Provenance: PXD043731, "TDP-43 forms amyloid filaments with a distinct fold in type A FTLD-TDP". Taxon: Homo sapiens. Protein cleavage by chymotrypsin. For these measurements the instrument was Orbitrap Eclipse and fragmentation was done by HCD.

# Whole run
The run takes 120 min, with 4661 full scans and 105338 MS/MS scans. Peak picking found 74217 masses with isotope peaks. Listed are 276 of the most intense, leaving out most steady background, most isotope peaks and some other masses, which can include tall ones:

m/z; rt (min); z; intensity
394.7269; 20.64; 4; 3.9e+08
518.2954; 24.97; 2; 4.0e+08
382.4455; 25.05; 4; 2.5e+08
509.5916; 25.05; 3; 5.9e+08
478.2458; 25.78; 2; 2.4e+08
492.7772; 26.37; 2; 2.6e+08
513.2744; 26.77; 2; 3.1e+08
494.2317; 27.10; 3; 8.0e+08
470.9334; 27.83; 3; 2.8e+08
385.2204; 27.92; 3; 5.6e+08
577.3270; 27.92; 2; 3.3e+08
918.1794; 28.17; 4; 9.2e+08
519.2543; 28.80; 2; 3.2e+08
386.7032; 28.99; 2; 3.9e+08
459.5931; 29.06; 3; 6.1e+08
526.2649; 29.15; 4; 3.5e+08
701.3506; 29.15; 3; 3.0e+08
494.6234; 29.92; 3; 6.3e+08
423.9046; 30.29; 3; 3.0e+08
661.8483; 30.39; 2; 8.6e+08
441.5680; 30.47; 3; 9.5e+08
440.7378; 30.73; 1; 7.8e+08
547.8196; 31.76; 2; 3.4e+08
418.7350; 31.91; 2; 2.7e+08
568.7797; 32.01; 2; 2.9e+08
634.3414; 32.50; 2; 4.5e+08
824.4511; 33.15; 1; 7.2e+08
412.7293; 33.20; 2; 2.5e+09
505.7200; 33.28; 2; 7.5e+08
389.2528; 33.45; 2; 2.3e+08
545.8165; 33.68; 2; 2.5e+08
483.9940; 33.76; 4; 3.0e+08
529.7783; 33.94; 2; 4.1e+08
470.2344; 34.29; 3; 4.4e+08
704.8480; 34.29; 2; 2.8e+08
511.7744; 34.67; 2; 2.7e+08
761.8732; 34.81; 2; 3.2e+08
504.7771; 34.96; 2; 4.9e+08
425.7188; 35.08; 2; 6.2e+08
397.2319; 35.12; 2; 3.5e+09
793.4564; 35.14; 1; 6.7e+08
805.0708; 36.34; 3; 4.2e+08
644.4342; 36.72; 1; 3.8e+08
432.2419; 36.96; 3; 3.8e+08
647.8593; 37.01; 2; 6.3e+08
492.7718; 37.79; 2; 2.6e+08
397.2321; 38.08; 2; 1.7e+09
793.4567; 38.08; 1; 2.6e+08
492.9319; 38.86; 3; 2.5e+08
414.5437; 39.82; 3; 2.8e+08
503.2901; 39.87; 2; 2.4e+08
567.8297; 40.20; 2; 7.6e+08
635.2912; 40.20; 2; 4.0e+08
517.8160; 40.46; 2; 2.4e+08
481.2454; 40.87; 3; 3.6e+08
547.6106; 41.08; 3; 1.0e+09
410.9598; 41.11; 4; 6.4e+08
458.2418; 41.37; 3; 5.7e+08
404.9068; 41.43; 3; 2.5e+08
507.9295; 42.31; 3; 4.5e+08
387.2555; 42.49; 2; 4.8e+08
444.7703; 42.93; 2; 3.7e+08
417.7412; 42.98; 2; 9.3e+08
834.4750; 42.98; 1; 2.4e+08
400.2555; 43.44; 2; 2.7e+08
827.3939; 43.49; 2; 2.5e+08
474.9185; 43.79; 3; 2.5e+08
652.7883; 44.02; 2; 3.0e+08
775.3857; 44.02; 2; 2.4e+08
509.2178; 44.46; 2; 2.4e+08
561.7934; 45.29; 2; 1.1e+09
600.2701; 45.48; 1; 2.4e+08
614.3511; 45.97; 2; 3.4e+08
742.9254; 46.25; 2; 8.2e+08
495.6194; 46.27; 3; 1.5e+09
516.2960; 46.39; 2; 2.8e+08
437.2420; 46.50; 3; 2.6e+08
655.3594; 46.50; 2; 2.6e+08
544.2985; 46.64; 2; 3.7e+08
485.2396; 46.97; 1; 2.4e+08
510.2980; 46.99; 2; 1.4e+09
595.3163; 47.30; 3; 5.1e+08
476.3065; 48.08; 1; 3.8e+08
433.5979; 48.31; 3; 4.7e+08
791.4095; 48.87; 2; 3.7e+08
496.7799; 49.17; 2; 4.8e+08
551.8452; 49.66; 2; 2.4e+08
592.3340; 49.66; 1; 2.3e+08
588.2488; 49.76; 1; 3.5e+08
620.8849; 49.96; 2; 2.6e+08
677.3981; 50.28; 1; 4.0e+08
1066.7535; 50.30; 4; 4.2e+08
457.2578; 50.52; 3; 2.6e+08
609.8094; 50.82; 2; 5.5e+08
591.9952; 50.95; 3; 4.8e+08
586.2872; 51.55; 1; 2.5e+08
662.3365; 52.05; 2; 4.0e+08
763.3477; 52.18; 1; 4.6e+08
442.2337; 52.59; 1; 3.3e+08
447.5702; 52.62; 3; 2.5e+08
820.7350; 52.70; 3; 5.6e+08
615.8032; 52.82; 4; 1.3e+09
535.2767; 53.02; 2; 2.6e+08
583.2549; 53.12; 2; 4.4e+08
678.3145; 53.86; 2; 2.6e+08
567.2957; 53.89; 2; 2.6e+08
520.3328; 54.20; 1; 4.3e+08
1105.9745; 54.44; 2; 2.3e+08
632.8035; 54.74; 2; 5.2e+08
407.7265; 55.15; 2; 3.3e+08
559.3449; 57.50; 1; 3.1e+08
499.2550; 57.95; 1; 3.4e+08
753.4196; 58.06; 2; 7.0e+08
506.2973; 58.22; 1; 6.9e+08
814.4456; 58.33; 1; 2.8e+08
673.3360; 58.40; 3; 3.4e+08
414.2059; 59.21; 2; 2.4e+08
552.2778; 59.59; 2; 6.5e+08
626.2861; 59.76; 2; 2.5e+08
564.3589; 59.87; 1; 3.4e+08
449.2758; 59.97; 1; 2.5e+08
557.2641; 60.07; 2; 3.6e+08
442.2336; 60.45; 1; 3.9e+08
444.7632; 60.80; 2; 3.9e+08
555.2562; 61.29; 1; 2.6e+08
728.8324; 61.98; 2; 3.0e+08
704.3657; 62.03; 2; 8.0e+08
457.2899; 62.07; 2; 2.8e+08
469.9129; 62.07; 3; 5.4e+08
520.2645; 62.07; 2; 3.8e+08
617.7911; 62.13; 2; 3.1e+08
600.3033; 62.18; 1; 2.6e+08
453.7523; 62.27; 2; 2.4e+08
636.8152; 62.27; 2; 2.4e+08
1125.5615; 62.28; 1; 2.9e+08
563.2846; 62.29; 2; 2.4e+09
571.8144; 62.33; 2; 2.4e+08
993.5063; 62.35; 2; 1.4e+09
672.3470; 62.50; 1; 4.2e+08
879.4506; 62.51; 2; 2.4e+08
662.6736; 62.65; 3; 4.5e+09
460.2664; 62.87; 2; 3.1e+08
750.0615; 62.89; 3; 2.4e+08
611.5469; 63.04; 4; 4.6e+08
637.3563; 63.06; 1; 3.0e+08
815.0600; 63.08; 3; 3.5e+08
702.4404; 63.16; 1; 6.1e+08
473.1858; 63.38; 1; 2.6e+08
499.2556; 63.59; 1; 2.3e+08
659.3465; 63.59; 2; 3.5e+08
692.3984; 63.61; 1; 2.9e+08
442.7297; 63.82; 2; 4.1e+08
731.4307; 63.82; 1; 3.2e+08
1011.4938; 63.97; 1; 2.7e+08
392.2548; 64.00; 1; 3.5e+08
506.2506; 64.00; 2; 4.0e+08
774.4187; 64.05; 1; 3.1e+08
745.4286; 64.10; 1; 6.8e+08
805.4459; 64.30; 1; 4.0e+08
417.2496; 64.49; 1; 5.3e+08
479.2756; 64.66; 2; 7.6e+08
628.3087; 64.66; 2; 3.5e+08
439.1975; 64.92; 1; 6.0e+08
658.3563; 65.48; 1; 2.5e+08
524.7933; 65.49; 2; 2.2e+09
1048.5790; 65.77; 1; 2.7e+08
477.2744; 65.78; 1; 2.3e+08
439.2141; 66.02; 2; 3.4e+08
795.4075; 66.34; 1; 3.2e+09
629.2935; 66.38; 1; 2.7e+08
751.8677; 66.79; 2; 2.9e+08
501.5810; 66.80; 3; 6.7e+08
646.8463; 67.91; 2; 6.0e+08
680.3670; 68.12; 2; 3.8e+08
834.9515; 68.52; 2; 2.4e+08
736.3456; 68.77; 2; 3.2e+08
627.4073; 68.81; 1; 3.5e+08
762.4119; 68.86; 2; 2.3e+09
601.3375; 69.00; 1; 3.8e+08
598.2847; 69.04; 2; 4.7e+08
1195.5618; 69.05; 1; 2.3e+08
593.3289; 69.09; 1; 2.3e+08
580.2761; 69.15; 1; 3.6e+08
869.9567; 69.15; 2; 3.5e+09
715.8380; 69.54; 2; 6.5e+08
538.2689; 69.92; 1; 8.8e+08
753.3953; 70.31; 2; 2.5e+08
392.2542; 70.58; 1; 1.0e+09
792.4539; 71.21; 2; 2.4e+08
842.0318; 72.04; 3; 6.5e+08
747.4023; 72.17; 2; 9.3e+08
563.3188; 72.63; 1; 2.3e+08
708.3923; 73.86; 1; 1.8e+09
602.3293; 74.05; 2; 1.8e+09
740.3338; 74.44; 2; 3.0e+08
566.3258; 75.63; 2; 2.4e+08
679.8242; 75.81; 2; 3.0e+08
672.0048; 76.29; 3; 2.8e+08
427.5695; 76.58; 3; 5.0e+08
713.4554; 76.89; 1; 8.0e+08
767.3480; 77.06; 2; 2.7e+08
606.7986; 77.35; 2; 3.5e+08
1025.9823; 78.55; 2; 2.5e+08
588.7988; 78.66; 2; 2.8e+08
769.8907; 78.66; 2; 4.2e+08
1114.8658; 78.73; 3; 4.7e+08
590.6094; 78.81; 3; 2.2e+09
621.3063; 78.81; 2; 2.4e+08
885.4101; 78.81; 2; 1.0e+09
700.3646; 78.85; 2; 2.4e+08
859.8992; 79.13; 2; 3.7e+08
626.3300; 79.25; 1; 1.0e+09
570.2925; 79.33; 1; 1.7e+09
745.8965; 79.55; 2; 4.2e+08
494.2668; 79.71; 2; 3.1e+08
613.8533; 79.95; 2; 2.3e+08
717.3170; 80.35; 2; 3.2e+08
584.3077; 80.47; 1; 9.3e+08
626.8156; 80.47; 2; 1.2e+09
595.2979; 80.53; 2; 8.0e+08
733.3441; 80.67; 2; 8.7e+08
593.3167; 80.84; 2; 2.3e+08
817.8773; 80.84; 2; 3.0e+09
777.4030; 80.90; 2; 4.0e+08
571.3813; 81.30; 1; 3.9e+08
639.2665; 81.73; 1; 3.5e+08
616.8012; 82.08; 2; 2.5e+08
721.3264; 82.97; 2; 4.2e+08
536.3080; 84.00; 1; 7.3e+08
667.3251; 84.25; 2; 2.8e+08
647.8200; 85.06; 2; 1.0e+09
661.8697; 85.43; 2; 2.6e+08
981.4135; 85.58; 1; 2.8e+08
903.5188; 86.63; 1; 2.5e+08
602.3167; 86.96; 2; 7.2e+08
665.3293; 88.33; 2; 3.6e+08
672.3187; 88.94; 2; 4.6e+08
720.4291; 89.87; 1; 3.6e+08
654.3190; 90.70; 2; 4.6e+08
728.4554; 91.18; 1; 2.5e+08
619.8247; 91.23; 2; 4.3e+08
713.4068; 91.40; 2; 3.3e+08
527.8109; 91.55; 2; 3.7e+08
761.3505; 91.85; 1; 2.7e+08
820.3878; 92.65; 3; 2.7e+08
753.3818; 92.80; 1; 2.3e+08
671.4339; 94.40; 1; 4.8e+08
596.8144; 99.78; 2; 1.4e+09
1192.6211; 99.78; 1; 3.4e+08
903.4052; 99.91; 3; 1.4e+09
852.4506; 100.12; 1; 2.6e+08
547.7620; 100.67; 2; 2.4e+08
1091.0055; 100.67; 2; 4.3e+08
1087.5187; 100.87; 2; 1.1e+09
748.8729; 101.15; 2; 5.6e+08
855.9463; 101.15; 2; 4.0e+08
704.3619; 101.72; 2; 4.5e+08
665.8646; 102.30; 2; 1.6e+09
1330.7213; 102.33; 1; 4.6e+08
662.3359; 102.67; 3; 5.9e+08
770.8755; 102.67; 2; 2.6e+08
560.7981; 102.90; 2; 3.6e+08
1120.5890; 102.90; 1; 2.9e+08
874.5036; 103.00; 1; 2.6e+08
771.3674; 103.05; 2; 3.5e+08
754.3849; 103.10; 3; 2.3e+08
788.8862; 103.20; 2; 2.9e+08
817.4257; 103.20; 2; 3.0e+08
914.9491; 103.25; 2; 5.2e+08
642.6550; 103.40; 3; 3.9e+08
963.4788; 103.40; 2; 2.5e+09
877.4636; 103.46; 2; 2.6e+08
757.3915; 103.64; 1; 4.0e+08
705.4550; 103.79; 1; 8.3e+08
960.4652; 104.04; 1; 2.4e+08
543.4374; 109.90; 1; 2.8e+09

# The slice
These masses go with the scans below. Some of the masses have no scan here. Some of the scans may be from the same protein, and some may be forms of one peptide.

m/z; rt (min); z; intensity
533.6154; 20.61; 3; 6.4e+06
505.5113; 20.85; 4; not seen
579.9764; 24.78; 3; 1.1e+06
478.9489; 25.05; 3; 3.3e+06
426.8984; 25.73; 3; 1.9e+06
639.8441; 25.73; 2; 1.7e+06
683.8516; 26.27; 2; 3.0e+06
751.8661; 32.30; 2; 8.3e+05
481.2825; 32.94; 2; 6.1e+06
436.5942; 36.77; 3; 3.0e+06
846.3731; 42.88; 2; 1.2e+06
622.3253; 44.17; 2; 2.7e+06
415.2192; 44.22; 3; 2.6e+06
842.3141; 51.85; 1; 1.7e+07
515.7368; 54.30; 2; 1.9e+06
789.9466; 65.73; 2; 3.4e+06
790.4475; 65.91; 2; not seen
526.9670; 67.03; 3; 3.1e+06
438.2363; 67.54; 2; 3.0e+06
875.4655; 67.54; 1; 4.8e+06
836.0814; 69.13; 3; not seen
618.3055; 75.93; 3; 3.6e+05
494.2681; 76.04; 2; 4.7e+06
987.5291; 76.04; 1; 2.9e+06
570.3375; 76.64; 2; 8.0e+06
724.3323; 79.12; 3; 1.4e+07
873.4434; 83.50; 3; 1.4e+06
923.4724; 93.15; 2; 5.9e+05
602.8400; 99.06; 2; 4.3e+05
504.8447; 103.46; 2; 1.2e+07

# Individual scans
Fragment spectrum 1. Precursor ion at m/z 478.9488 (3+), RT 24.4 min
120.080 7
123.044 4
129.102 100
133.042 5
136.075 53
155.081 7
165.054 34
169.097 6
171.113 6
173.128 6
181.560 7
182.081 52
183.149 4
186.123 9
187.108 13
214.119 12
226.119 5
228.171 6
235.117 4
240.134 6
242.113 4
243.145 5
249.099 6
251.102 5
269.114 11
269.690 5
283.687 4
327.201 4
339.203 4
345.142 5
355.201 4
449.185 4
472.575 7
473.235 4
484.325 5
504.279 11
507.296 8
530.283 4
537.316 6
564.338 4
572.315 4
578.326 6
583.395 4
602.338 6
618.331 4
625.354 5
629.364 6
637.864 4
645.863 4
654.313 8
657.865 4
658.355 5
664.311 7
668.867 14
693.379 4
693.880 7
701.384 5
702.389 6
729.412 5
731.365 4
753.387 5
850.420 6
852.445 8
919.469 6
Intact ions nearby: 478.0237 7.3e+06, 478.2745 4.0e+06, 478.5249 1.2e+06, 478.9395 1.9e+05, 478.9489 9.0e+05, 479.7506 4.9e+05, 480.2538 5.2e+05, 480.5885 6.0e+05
Plausible peptides:
#1 KINKVVVKAGESY [98%]
Labelled peaks:
immonium Y	136.08
y1	182.08
y2-H2O	251.10
y2	269.11
b5-NH3++	283.69
b3-NH3	339.20
int AGES	345.14
b4	484.33
b5	583.40
y6	654.31
y7	753.39
y8	852.45

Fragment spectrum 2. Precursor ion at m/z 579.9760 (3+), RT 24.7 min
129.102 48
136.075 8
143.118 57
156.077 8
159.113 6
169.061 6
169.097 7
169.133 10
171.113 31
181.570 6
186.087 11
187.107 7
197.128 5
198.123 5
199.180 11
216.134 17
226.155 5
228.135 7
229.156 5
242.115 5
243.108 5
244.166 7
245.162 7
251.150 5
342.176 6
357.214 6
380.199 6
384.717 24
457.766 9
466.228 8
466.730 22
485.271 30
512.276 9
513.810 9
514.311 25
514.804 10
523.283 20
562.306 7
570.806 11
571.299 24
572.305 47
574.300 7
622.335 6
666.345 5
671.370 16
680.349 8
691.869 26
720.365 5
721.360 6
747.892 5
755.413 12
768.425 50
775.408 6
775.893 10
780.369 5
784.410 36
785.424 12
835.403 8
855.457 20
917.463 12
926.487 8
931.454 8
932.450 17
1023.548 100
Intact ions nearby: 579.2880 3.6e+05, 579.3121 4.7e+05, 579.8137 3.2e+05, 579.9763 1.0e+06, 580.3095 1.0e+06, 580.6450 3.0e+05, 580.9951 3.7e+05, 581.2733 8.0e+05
Plausible peptides:
#1 GLGQGSSKPASPVSPSGPK [99%]
Labelled peaks:
y1-H2O	129.10
a2	143.12
int VS-CO	159.11
int PA	169.10
int PV-CO	169.13
b2	171.11
int GQ	186.09
int VS	187.11
int PV	197.13
int SK-H2O	198.12
int SK	216.13
y2-H2O	226.16
b3	228.14
int PSG	242.12
int GQG	243.11
y2	244.17
y8++	384.72
y5	485.27
y11++	512.28
y6	572.31
p-NH3+++	574.30
y7	671.37
y15++	691.87
y8	768.43
y17-H2O++	775.41
y17-NH3++	775.89
y17++	784.41
y9	855.46
y10	926.49
y11	1023.55

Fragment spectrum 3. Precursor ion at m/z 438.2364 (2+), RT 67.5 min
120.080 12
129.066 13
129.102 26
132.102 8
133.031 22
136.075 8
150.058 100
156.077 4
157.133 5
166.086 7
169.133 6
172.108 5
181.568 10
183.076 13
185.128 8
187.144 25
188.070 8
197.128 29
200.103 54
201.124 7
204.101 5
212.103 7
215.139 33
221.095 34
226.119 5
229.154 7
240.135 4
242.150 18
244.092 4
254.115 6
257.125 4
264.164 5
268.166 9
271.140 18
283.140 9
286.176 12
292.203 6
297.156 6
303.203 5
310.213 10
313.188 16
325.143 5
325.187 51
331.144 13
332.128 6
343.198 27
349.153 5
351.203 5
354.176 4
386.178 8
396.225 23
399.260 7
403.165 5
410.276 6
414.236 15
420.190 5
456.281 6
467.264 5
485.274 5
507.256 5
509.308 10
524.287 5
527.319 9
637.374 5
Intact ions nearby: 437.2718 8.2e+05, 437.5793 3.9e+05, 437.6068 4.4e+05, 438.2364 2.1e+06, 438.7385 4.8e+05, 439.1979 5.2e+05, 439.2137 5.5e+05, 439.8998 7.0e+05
Plausible peptides:
#1 GAITIAQAM [99%]
Labelled peaks:
b2	129.07
y1	150.06
y2	221.10
b3	242.15
int AIT-H2O	268.17
int AQA	271.14
int AIT	286.18
int IAQ	313.19
b4-H2O	325.19
y3-H2O	331.14
y3-NH3	332.13
b4	343.20
y3	349.15
int AITI	399.26
y4-NH3	403.17
int TIAQ	414.24
y4	420.19
b5	456.28
b6-H2O	509.31
b6	527.32

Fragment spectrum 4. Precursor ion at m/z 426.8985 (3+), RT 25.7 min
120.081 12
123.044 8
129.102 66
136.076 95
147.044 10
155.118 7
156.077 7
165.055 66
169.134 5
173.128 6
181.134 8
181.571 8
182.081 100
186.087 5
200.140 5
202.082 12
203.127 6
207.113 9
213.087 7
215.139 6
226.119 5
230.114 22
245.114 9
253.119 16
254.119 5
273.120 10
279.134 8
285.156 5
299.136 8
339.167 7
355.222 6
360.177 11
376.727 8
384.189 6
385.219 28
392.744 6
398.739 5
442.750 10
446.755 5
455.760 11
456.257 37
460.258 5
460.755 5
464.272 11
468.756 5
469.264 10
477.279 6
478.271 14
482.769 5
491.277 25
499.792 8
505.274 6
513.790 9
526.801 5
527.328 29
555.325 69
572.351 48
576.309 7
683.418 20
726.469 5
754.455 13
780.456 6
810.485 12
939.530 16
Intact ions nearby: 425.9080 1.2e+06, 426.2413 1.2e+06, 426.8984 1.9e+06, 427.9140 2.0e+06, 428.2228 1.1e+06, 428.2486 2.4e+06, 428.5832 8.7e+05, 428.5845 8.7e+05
Plausible peptides:
#1 RLDAVKSNAAAY [99%]
Labelled peaks:
immonium Y	136.08
y1	182.08
int NA	186.09
int SN	202.08
y2	253.12
int SNA	273.12
b7-H2O++	376.73
b3	385.22
b8++	442.75
b4	456.26
b9-H2O++	469.26
b9++	478.27
b10-NH3++	505.27
b10++	513.79
a5	527.33
b5	555.33
b6	683.42

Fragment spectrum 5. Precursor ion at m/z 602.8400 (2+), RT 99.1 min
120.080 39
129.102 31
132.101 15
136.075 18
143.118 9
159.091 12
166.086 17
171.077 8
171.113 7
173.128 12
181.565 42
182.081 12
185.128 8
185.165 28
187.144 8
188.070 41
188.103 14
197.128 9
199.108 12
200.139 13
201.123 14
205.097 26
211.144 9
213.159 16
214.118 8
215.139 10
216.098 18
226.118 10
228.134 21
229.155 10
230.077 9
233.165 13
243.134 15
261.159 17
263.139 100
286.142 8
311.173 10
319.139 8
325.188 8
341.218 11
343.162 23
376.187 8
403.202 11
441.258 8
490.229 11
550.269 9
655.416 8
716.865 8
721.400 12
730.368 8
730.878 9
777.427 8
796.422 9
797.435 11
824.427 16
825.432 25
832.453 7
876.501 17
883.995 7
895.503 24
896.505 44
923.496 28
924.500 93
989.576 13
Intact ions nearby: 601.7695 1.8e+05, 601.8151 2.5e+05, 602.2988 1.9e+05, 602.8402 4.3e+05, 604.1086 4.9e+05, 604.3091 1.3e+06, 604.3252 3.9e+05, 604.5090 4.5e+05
Plausible peptides:
#1 NTIVKVFPTW [99%]
Labelled peaks:
immonium F	120.08
immonium W	159.09
a2	188.10
y1	205.10
b2	216.10
b3-H2O	311.17
y3	403.20
b8-H2O++	441.26
y4	550.27
b6	655.42
y6	777.43
y7	876.50
y8	989.58

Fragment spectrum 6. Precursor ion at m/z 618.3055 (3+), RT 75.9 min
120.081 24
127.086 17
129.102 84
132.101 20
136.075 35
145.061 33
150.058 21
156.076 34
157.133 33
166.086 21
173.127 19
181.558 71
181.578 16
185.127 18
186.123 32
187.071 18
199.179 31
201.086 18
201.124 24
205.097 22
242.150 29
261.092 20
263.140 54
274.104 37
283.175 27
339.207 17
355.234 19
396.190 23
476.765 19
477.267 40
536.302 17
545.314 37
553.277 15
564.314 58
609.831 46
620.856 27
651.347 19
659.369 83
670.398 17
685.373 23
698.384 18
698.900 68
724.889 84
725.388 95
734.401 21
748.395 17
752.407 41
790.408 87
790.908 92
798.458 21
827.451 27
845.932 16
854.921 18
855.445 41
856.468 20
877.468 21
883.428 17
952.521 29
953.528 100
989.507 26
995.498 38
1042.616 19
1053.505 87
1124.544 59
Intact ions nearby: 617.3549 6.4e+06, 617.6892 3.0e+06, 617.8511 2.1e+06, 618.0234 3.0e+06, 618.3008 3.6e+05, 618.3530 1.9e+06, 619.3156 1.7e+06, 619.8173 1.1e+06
Plausible peptides:
#1 SGEMMVEQRAAVIERF [99%]
Labelled peaks:
immonium F	120.08
b2	145.06
y1	166.09
int AAV	242.15
b3	274.10
int AAVI	355.23
y9-H2O++	536.30
y9++	545.31
y4	564.31
y10++	609.83
y11++	659.37
y12++	724.89
y12++ iso1	725.39
y13++	790.41
y13++ iso1	790.91
y14-H2O++	845.93
y14++	854.92

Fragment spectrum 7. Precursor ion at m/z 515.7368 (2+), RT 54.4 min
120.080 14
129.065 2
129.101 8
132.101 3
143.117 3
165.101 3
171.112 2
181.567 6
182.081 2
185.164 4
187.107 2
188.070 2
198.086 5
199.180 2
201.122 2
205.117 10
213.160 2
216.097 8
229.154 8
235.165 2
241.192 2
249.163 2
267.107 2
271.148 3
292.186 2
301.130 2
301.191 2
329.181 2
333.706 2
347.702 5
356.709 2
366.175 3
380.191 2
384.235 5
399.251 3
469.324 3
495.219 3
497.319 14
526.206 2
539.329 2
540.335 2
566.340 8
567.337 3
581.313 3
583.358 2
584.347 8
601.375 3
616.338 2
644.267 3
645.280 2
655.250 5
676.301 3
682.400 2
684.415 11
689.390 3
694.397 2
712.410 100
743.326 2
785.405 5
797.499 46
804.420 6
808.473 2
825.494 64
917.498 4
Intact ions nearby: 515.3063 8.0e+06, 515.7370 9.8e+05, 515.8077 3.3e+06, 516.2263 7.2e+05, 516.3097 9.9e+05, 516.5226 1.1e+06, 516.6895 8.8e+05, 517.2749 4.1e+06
Plausible peptides:
#1 FC(+57.02)DIHEPL [65%]
#2 another sequence or form [35%]
Labelled peaks:
immonium F	120.08
y1	132.10
y2	229.15

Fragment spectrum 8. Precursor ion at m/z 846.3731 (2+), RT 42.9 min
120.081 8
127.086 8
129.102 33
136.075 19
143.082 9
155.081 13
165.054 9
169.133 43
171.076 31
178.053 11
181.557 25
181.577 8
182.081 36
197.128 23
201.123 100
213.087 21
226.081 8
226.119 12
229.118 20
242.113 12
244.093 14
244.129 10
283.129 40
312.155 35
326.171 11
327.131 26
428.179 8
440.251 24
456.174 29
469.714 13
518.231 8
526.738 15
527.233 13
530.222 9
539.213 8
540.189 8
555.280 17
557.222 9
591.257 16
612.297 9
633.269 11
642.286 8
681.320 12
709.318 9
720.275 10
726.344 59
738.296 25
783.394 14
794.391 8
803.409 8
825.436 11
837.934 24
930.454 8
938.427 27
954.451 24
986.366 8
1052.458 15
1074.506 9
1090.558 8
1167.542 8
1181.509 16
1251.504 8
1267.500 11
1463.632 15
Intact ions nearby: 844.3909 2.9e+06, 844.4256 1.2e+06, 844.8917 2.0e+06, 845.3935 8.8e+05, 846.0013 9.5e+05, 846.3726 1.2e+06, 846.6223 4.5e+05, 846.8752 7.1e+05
Plausible peptides:
#1 DLPVDKDGNPDNETY [99%]
Labelled peaks:
immonium Y	136.08
y1	182.08
a2	201.12
b2	229.12
y2	283.13
int PVD	312.16
b3	326.17
int NPD	327.13
int PVDK	440.25
int PDNE	456.17
int PVDKD	555.28
int PDNET	557.22
int PVDKDG	612.30
y6-H2O	720.28
y6	738.30
b7	783.39
b9	954.45
y11	1267.50
y13	1463.63

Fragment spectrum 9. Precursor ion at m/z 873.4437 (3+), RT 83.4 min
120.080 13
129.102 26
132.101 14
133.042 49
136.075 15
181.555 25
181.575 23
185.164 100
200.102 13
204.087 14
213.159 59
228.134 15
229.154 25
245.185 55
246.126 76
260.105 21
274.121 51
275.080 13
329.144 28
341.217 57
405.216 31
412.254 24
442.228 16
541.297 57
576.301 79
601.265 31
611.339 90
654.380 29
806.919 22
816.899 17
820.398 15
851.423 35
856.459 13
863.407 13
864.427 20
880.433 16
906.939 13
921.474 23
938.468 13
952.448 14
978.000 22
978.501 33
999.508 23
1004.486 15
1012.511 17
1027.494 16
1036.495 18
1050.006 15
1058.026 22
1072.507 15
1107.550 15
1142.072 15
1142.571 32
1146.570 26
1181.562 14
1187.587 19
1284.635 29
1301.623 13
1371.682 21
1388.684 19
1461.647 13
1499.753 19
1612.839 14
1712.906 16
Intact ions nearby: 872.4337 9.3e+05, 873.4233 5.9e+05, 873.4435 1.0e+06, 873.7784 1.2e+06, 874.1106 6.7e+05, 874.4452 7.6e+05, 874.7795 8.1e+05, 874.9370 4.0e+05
Plausible peptides:
#1 IVQAEIGQKDSDSKLVENC(+57.02)VC(+57.02)LL [99%]
Labelled peaks:
y1	132.10
immonium C(cam)	133.04
a2	185.16
int QA	200.10
b2	213.16
int VQ	228.13
y2	245.19
int C(+57.02)L-CO	246.13
int C(+57.02)V	260.11
int C(+57.02)L	274.12
int NC(+57.02)	275.08
int QAE	329.14
b3	341.22
y3	405.22
b4	412.25
int QAEI	442.23
b5	541.30
b11-H2O++	576.30
b6	654.38
b15++	806.92
b16++	856.46
b18++	978.00
b18++ iso1	978.50
b19++	1058.03
b20++	1107.55
b21++	1187.59
b12	1284.64
b13	1371.68
b14	1499.75
b15	1612.84

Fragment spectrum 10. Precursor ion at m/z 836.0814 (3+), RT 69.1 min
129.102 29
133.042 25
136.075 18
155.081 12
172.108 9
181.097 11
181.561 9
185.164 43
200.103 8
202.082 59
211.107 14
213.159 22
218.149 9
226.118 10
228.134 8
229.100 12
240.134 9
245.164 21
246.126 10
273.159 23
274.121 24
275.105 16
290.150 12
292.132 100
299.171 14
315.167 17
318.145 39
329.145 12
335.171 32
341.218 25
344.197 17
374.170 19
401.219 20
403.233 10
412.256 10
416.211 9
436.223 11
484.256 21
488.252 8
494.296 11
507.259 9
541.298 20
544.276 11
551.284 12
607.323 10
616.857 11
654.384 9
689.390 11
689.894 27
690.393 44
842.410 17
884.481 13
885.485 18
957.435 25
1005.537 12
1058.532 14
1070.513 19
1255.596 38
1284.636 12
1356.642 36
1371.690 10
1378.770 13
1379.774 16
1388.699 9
Plausible peptides:
#1 IVQAEIGQKDSDSKLVENC(+57.02)VC(+57.02)L with an M+1 precursor [70%]
#2 IVQAEIGQKDSDSKLVEN(+0.98)C(+57.02)VC(+57.02)L [20%]
The extra dalton could be deamidation or an isotope peak.
Labelled peaks, assuming the first:
immonium C(cam)	133.04
a2	185.16
b2	213.16
y2-H2O	274.12
y2	292.13
int VQA	299.17
int QAE	329.15
b3	341.22
b4	412.26
b5	541.30
b6	654.38
b12	1284.64
b13	1371.69

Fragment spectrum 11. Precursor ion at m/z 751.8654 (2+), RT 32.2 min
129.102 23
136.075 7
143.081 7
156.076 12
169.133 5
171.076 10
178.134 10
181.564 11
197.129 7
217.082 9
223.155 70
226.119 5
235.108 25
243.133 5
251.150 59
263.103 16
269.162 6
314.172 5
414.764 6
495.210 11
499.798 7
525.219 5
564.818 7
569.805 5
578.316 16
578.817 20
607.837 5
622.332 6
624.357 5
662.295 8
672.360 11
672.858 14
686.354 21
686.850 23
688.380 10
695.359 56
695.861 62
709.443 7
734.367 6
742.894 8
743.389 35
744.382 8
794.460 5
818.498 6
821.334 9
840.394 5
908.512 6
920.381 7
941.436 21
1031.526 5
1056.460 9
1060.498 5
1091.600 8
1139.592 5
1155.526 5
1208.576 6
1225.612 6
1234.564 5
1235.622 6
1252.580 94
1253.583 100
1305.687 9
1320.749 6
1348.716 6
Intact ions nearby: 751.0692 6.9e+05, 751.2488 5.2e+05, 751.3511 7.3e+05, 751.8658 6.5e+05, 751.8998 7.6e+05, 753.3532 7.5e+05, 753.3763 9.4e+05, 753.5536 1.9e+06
Plausible peptides:
#1 HLPVDTGTENRTY [90%]
Labelled peaks:
immonium Y	136.08
a2	223.16
b2	251.15
y8	941.44
y9	1056.46
y10	1155.53
y11-H2O	1234.56
y11	1252.58
y11 iso1	1253.58

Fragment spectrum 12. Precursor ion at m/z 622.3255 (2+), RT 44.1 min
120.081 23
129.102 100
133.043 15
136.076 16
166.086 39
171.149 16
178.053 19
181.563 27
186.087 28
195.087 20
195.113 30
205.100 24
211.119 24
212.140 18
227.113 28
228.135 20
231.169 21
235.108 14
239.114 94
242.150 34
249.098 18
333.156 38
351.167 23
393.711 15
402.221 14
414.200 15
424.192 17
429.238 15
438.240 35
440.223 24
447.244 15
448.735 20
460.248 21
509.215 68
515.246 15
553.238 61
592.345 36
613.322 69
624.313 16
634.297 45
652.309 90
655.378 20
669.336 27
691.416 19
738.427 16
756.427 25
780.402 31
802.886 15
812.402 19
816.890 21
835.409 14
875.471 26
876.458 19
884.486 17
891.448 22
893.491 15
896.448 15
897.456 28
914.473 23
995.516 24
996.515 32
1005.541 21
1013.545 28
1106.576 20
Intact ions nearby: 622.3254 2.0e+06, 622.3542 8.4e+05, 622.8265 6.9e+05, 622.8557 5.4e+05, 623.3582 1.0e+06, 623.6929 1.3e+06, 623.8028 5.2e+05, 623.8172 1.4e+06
Plausible peptides:
#1 HTNAEVKLQGF [99%]
Labelled peaks:
immonium F	120.08
y1	166.09
int NA	186.09
y2-H2O	205.10
a2	211.12
b2	239.11
int LQ	242.15
y3-H2O	333.16
y3	351.17
y7-NH3++	402.22
int NAEV	414.20
b4	424.19
b8-H2O++	438.24
b8++	447.24
b5	553.24
y5	592.35
p-H2O++	613.32
a6	624.31
b6-H2O	634.30
b6	652.31
y6	691.42
b7	780.40
b8-H2O	875.47
b8-NH3	876.46
b8	893.49
y9	1005.54
y10	1106.58

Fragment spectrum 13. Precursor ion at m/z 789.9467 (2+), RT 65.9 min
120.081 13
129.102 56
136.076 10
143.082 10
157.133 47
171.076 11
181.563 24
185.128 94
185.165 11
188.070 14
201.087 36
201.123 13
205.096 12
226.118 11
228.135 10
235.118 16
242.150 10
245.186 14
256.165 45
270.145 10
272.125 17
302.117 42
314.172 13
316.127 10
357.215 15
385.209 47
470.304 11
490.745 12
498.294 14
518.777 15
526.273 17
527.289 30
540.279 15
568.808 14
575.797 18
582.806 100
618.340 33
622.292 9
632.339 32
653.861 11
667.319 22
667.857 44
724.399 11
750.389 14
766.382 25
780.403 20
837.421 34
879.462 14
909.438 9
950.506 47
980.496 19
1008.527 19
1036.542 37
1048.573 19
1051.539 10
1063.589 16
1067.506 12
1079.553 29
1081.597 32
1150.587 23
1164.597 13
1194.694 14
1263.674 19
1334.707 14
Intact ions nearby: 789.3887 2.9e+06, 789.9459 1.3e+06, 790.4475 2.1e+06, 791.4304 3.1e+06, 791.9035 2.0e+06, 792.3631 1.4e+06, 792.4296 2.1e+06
Plausible peptides:
#1 LAAELSKEGHQVALL [99%]
Labelled peaks:
int AA	143.08
a2	157.13
b2	185.13
int AE	201.09
int LS	201.12
int QV	228.14
y2	245.19
b3	256.17
int AAE	272.13
int AEL	314.17
b7++	357.22
b4	385.21
b5	498.29
b10++	518.78
b11++	582.81
b12++	632.34
y12-NH3++	653.86
b13++	667.86
b14++	724.40
b10	1036.54
y10-H2O	1063.59
y10	1081.60
b11	1164.60
y11	1194.69
b12	1263.67
b13	1334.71

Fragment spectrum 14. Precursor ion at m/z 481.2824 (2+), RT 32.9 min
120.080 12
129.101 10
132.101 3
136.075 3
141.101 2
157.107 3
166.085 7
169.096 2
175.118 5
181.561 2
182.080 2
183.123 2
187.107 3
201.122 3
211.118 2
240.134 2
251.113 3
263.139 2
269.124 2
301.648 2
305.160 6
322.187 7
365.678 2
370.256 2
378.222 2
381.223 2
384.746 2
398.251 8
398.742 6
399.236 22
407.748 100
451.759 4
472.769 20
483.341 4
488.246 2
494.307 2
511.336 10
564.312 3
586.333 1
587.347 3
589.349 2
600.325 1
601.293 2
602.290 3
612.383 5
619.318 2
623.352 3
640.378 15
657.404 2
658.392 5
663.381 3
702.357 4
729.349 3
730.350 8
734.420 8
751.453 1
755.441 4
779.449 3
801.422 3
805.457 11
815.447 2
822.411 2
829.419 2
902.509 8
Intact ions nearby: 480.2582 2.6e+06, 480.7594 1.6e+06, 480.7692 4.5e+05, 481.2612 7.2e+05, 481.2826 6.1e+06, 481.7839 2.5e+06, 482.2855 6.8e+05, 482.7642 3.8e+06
Plausible peptides:
#1 RAAVIERF [99%]
Labelled peaks:
immonium F	120.08
y1	166.09
b2-NH3	211.12
y2-NH3	305.16
y2	322.19
a4	370.26
b4-NH3	381.22
b4	398.25
b7++	398.74
int IER	399.24
p-NH3++	472.77
a5	483.34
b5-NH3	494.31
b5	511.34
y4	564.31
a6	612.38
b6-NH3	623.35
b6	640.38
y5	663.38
y6	734.42
b7-NH3	779.45
y7	805.46

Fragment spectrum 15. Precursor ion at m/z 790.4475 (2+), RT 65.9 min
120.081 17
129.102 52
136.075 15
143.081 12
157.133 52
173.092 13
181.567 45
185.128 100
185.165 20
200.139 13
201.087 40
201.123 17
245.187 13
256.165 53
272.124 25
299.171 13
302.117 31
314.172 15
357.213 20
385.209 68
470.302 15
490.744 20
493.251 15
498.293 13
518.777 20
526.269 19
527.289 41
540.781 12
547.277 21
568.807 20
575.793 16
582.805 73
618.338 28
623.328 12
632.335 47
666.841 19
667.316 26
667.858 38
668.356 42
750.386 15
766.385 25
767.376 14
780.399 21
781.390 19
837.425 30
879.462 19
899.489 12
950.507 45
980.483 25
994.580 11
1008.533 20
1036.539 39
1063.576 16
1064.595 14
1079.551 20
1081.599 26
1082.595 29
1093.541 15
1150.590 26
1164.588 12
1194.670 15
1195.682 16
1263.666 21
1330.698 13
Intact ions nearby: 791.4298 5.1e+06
Plausible peptides:
#1 LAAELSKEGHQVALL with an M+1 precursor [99%]
Labelled peaks:
int AA	143.08
a2	157.13
int AE-CO	173.09
b2	185.13
int AE	201.09
int LS	201.12
y2	245.19
b3	256.17
int AAE	272.12
int QVA	299.17
int AEL	314.17
b7++	357.21
b4	385.21
b5	498.29
b10++	518.78
b11++	582.81
b12-H2O++	623.33
b12++	632.34
b13++	667.86
b13++ iso1	668.36
b9	899.49
y9	994.58
b10	1036.54
y10-H2O	1063.58
y10	1081.60
y10 iso1	1082.60
b11	1164.59
y11	1194.67
y11 iso1	1195.68
b12	1263.67

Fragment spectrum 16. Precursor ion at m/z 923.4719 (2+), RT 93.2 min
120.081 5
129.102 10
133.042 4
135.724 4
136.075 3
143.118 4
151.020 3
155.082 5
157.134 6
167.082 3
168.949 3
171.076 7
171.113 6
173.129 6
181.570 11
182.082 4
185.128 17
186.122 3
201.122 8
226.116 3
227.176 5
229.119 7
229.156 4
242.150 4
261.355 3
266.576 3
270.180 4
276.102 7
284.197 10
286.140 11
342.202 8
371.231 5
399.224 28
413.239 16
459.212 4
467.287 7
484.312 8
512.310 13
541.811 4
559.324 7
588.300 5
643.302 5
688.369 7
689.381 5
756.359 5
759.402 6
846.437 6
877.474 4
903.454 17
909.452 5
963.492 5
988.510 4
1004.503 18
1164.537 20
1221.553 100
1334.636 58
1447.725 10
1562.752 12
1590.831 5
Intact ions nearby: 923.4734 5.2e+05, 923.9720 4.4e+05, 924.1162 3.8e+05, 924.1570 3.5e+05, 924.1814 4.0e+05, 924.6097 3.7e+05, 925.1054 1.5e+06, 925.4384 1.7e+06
Plausible peptides:
#1 LAVDILGC(+57.02)TGSAEERAAL [99%]
Labelled peaks:
immonium C(cam)	133.04
int AV-CO	143.12
a2	157.13
int AV	171.11
b2	185.13
int DI-CO	201.12
int IL	227.18
int DI	229.12
b3	284.20
int AVD	286.14
int DIL	342.20
a4	371.23
b4	399.22
a5	484.31
b5	512.31
y5	559.32
y6	688.37
y7	759.40
y8	846.44
y9	903.45
y10	1004.50
y11	1164.54
y12	1221.55
y13	1334.64
y14	1447.73
y15	1562.75

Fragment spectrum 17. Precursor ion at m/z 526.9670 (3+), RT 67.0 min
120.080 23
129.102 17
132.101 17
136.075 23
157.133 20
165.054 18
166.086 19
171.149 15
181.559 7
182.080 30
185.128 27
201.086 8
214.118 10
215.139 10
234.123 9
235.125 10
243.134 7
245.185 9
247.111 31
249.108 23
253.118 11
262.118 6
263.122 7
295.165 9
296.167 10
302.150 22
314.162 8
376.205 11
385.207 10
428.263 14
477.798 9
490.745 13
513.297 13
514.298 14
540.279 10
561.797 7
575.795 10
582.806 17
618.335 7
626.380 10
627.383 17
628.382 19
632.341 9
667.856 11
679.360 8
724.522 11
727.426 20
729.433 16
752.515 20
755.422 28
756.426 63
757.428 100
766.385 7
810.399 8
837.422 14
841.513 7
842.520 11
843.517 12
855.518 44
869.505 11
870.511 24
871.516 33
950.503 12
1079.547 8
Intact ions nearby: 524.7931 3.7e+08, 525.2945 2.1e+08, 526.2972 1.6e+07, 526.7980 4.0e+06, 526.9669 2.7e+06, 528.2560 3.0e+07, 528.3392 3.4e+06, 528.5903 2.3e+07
Same neutral mass as scan 13, at another charge. Recurring here: scan 13's b2, b4, b11++, b12++, b13++ and y2.
Plausible peptides:
#1 LAAELSKEGHQVALL [90%]
Labelled peaks:
y1	132.10
a2	157.13
b2	185.13
y2	245.19
b4	385.21
b11++	582.81
b12++	632.34
b13++	667.86

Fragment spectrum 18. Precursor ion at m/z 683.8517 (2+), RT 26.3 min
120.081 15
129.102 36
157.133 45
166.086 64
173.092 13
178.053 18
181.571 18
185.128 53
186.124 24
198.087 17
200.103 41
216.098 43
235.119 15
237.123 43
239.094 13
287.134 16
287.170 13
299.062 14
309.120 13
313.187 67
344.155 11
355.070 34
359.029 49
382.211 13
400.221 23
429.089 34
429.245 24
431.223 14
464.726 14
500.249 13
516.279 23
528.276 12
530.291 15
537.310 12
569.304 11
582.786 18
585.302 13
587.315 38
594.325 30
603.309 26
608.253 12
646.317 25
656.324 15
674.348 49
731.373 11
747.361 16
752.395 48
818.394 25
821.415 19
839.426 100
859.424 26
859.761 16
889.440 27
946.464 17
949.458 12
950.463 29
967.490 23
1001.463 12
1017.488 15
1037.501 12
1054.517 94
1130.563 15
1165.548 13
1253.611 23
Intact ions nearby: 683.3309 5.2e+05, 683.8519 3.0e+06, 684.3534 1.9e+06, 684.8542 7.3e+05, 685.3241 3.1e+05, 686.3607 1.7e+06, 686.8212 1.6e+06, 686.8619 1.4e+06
Plausible peptides:
#1 IAQSQSGTGKTAAF [99%]
Labelled peaks:
immonium F	120.08
a2	157.13
y1	166.09
int TA	173.09
b2	185.13
int GK	186.12
int QS-H2O	198.09
int AQ	200.10
int QS	216.10
y2	237.12
int AQS	287.13
int TGK	287.17
b3	313.19
int QSQ	344.16
b4-H2O	382.21
b4	400.22
b5	528.28
y12-H2O++	582.79
y6	594.33
y8	752.40
y9-H2O	821.42
y9	839.43
y10-NH3	950.46
y10	967.49
y11	1054.52
y12-NH3	1165.55
y13	1253.61

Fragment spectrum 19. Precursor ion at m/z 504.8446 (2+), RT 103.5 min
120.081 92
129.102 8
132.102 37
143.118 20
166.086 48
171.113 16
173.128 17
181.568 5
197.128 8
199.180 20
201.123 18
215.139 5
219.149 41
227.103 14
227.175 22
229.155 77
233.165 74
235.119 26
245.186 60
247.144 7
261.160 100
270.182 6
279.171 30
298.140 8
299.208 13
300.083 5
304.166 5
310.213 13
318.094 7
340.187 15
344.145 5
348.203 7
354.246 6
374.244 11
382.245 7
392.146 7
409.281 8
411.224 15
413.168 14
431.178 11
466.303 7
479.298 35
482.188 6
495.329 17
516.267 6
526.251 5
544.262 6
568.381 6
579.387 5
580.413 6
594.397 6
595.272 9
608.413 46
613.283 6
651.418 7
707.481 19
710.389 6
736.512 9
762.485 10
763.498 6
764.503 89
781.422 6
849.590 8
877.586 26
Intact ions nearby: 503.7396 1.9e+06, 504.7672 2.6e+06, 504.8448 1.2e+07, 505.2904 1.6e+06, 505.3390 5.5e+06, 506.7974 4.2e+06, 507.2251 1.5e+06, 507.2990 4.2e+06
Plausible peptides:
#1 KGIPVLVGLL [99%]
Labelled peaks:
y1	132.10
y2-H2O	227.18
y2	245.19
int LVG	270.18
b3	299.21
int IPV	310.21
b7++	354.25
b8-NH3++	374.24
int PVLV	409.28
int PVLVG	466.30
b5	495.33
int PVLVGL	579.39
b6	608.41
b7	707.48
a8	736.51
b8	764.50
a9	849.59
b9	877.59

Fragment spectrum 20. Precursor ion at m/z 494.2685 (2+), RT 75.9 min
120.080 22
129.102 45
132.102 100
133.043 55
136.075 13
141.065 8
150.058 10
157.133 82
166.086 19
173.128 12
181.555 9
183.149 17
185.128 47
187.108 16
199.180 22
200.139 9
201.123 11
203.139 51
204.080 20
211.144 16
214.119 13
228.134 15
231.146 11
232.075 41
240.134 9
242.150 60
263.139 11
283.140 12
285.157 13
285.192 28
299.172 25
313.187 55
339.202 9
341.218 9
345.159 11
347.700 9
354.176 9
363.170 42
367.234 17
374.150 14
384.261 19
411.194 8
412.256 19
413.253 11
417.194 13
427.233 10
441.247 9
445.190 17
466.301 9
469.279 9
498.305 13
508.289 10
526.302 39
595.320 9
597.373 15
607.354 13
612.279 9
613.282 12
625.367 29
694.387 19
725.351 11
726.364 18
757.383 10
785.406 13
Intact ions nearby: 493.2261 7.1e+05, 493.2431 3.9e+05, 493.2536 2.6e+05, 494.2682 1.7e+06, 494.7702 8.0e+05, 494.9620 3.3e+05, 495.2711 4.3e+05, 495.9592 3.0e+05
Plausible peptides:
#1 ALGAVGGVC(+57.02)AL [99%]
Labelled peaks:
y1	132.10
immonium C(cam)	133.04
a2	157.13
b2	185.13
y2	203.14
int C(+57.02)A-CO	204.08
int VGG	214.12
int GAV	228.13
int C(+57.02)A	232.08
b3	242.15
int GAVG	285.16
a4	285.19
b4	313.19
int LGAV	341.22
y3-H2O	345.16
y3	363.17
int GGVC(+57.02)	374.15
a5	384.26
b5	412.26
b6	469.28
a7	498.31
b7-H2O	508.29
b7	526.30
a8	597.37
b8-H2O	607.35
b8	625.37
b9	785.41

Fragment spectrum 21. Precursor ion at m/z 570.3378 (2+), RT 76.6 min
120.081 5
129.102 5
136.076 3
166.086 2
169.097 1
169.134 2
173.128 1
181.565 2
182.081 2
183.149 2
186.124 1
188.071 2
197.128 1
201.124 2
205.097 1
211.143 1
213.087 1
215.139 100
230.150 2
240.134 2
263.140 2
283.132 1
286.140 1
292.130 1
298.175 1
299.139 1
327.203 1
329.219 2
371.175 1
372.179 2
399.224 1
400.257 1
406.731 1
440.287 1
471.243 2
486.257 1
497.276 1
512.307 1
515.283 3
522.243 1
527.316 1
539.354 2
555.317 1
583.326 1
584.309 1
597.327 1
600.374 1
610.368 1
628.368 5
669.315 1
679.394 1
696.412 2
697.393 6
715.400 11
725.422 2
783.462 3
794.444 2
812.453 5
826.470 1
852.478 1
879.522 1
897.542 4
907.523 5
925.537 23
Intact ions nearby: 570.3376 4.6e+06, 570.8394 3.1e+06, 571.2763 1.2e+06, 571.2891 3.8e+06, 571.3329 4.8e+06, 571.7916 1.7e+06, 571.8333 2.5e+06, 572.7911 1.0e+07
Plausible peptides:
#1 TKVADLSPIPV [99%]
Labelled peaks:
int LS-CO	173.13
int PI-CO	183.15
y2-H2O	197.13
int LS	201.12
int PI	211.14
y2	215.14
b2	230.15
int VAD	286.14
int LSP	298.18
b3	329.22
int VADL	399.22
b4	400.26
b8++	406.73
b5-H2O	497.28
y5	512.31
b5	515.28
a6	600.37
b6	628.37
b7-H2O	697.39
b7	715.40
b8-H2O	794.44
b8	812.45
a9	897.54
b9-H2O	907.52
b9	925.54

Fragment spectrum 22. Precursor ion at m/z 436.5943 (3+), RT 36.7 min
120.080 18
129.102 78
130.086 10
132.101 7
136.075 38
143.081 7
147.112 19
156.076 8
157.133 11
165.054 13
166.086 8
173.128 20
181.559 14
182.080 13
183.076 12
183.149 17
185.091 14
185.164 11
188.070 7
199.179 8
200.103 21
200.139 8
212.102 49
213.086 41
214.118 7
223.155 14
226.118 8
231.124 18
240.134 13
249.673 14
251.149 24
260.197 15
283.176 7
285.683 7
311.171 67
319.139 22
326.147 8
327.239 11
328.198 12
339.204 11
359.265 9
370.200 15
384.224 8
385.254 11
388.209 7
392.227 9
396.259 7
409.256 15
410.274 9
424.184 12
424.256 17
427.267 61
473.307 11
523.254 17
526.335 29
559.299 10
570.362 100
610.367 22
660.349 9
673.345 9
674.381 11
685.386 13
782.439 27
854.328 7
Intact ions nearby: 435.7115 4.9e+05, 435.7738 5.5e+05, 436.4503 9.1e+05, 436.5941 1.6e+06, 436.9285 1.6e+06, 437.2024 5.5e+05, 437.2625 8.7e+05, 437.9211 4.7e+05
Plausible peptides:
#1 AQKVVPDPNVIK [99%]
Labelled peaks:
y1-H2O	129.10
y1-NH3	130.09
y1	147.11
b2-NH3	183.08
b2	200.10
y2	260.20
y5++	285.68
b3-NH3	311.17
int KVV	327.24
b3	328.20
y3	359.27
b4-H2O	409.26
int PDPN	424.18
int PNVI	424.26
b4	427.27
y4	473.31
int PDPNV	523.25
b5	526.34
y5	570.36
y6	685.39
y7	782.44

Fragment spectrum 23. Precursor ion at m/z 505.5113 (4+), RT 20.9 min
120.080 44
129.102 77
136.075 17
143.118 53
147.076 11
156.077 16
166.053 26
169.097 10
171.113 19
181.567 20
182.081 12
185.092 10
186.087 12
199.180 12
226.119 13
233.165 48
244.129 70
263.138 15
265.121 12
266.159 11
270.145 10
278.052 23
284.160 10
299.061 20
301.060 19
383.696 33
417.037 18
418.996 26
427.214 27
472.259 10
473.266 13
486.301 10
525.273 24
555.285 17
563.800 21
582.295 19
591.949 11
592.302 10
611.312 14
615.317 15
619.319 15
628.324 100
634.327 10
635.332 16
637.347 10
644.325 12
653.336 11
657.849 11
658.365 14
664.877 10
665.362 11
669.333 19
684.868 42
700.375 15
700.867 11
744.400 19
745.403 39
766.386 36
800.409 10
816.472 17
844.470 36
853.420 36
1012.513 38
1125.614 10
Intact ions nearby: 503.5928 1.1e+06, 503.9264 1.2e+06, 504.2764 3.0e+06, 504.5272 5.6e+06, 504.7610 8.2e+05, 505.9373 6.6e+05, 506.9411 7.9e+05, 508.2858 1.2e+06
Compared with scan 2, this peptide measures about 281.11 Da heavier. The peaks in common include scan 2's b2. Moved by the same mass: that scan's y2 to 525.27 (y5 here), y5 to 766.39 (y8 here), y6 to 853.42 (y9 here).
Plausible peptides:
#1 GLGQGSSKPASPVSPSGPKGSH [90%]
Labelled peaks:
a2	143.12
y1	156.08
b2	171.11
y5++	263.14
int SPV	284.16
y8++	383.70
y9++	427.21
y5	525.27
y18+++	555.29
y6	582.30
y14-NH3++	644.33
y7	669.33
y8	766.39
y9	853.42

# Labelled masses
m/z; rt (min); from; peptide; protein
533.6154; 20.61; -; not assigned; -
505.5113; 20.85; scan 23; GLGQGSSKPASPVSPSGPKGSH; SH2D3C
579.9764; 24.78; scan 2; GLGQGSSKPASPVSPSGPK; SH2D3C
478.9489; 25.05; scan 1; KINKVVVKAGESY; SH2D3C
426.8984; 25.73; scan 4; RLDAVKSNAAAY; CTNND1
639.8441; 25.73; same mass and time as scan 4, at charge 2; RLDAVKSNAAAY; CTNND1
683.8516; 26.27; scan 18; IAQSQSGTGKTAAF; DDX19A (or a close relative)
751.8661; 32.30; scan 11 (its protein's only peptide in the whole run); HLPVDTGTENRTY; FAM168A (rests on one peptide)
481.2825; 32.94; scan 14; RAAVIERF; DDX19A (or a close relative)
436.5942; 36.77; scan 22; AQKVVPDPNVIK; DDX19A (or a close relative)
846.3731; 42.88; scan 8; DLPVDKDGNPDNETY; DDX19A (or a close relative)
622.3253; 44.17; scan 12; HTNAEVKLQGF; SH2D3C
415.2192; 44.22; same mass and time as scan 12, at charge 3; HTNAEVKLQGF; SH2D3C
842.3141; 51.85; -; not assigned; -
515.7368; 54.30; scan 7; FC(+57.02)DIHEPL (uncertain); LCLAT1, if the peptide is right
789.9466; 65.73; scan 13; LAAELSKEGHQVALL; DDX19A (or a close relative)
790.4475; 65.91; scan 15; LAAELSKEGHQVALL with an M+1 precursor; DDX19A (or a close relative)
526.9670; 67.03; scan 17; LAAELSKEGHQVALL; DDX19A (or a close relative)
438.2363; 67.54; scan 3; GAITIAQAM; DDX19A (or a close relative)
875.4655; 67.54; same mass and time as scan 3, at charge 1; GAITIAQAM; DDX19A (or a close relative)
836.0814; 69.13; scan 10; IVQAEIGQKDSDSKLVENC(+57.02)VC(+57.02)L with an M+1 precursor (uncertain); CTNND1
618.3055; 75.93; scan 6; SGEMMVEQRAAVIERF; DDX19A (or a close relative)
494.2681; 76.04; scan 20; ALGAVGGVC(+57.02)AL; HOGA1
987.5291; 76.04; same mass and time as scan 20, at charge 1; ALGAVGGVC(+57.02)AL; HOGA1
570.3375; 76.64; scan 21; TKVADLSPIPV; HOGA1
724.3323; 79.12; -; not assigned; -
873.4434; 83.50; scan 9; IVQAEIGQKDSDSKLVENC(+57.02)VC(+57.02)LL; CTNND1
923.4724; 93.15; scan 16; LAVDILGC(+57.02)TGSAEERAAL; SH2D3C
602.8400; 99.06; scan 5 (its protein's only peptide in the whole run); NTIVKVFPTW; SELENOI (rests on one peptide)
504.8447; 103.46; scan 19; KGIPVLVGLL; CTNND1

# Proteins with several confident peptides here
- Scans 1, 2, 12, 16 and 23: 5 peptides of SH2 domain-containing protein 3C (SH2D3C, Q8N5H7). These scans cover residues 266-278, 333-354, 647-664 and 794-804 of its 860 residues.
- Scans 3, 6, 8, 13, 14, 15, 17, 18 and 22: 7 peptides of ATP-dependent RNA helicase DDX19A (DDX19A, Q9NUU7). These scans cover residues 134-147, 284-295, 328-336, 348-378 and 408-422 of its 478 residues. Each could also come from a close relative.
- Scans 4, 9, 10 and 19: 4 peptides of Catenin delta-1 (CTNND1, O60716). These scans cover residues 378-389, 408-417 and 561-583 of its 968 residues.
- Scans 20 and 21: 2 peptides of 4-hydroxy-2-oxoglutarate aldolase, mitochondrial (HOGA1, Q86XE5). These scans cover residues 155-165 and 232-242 of its 327 residues.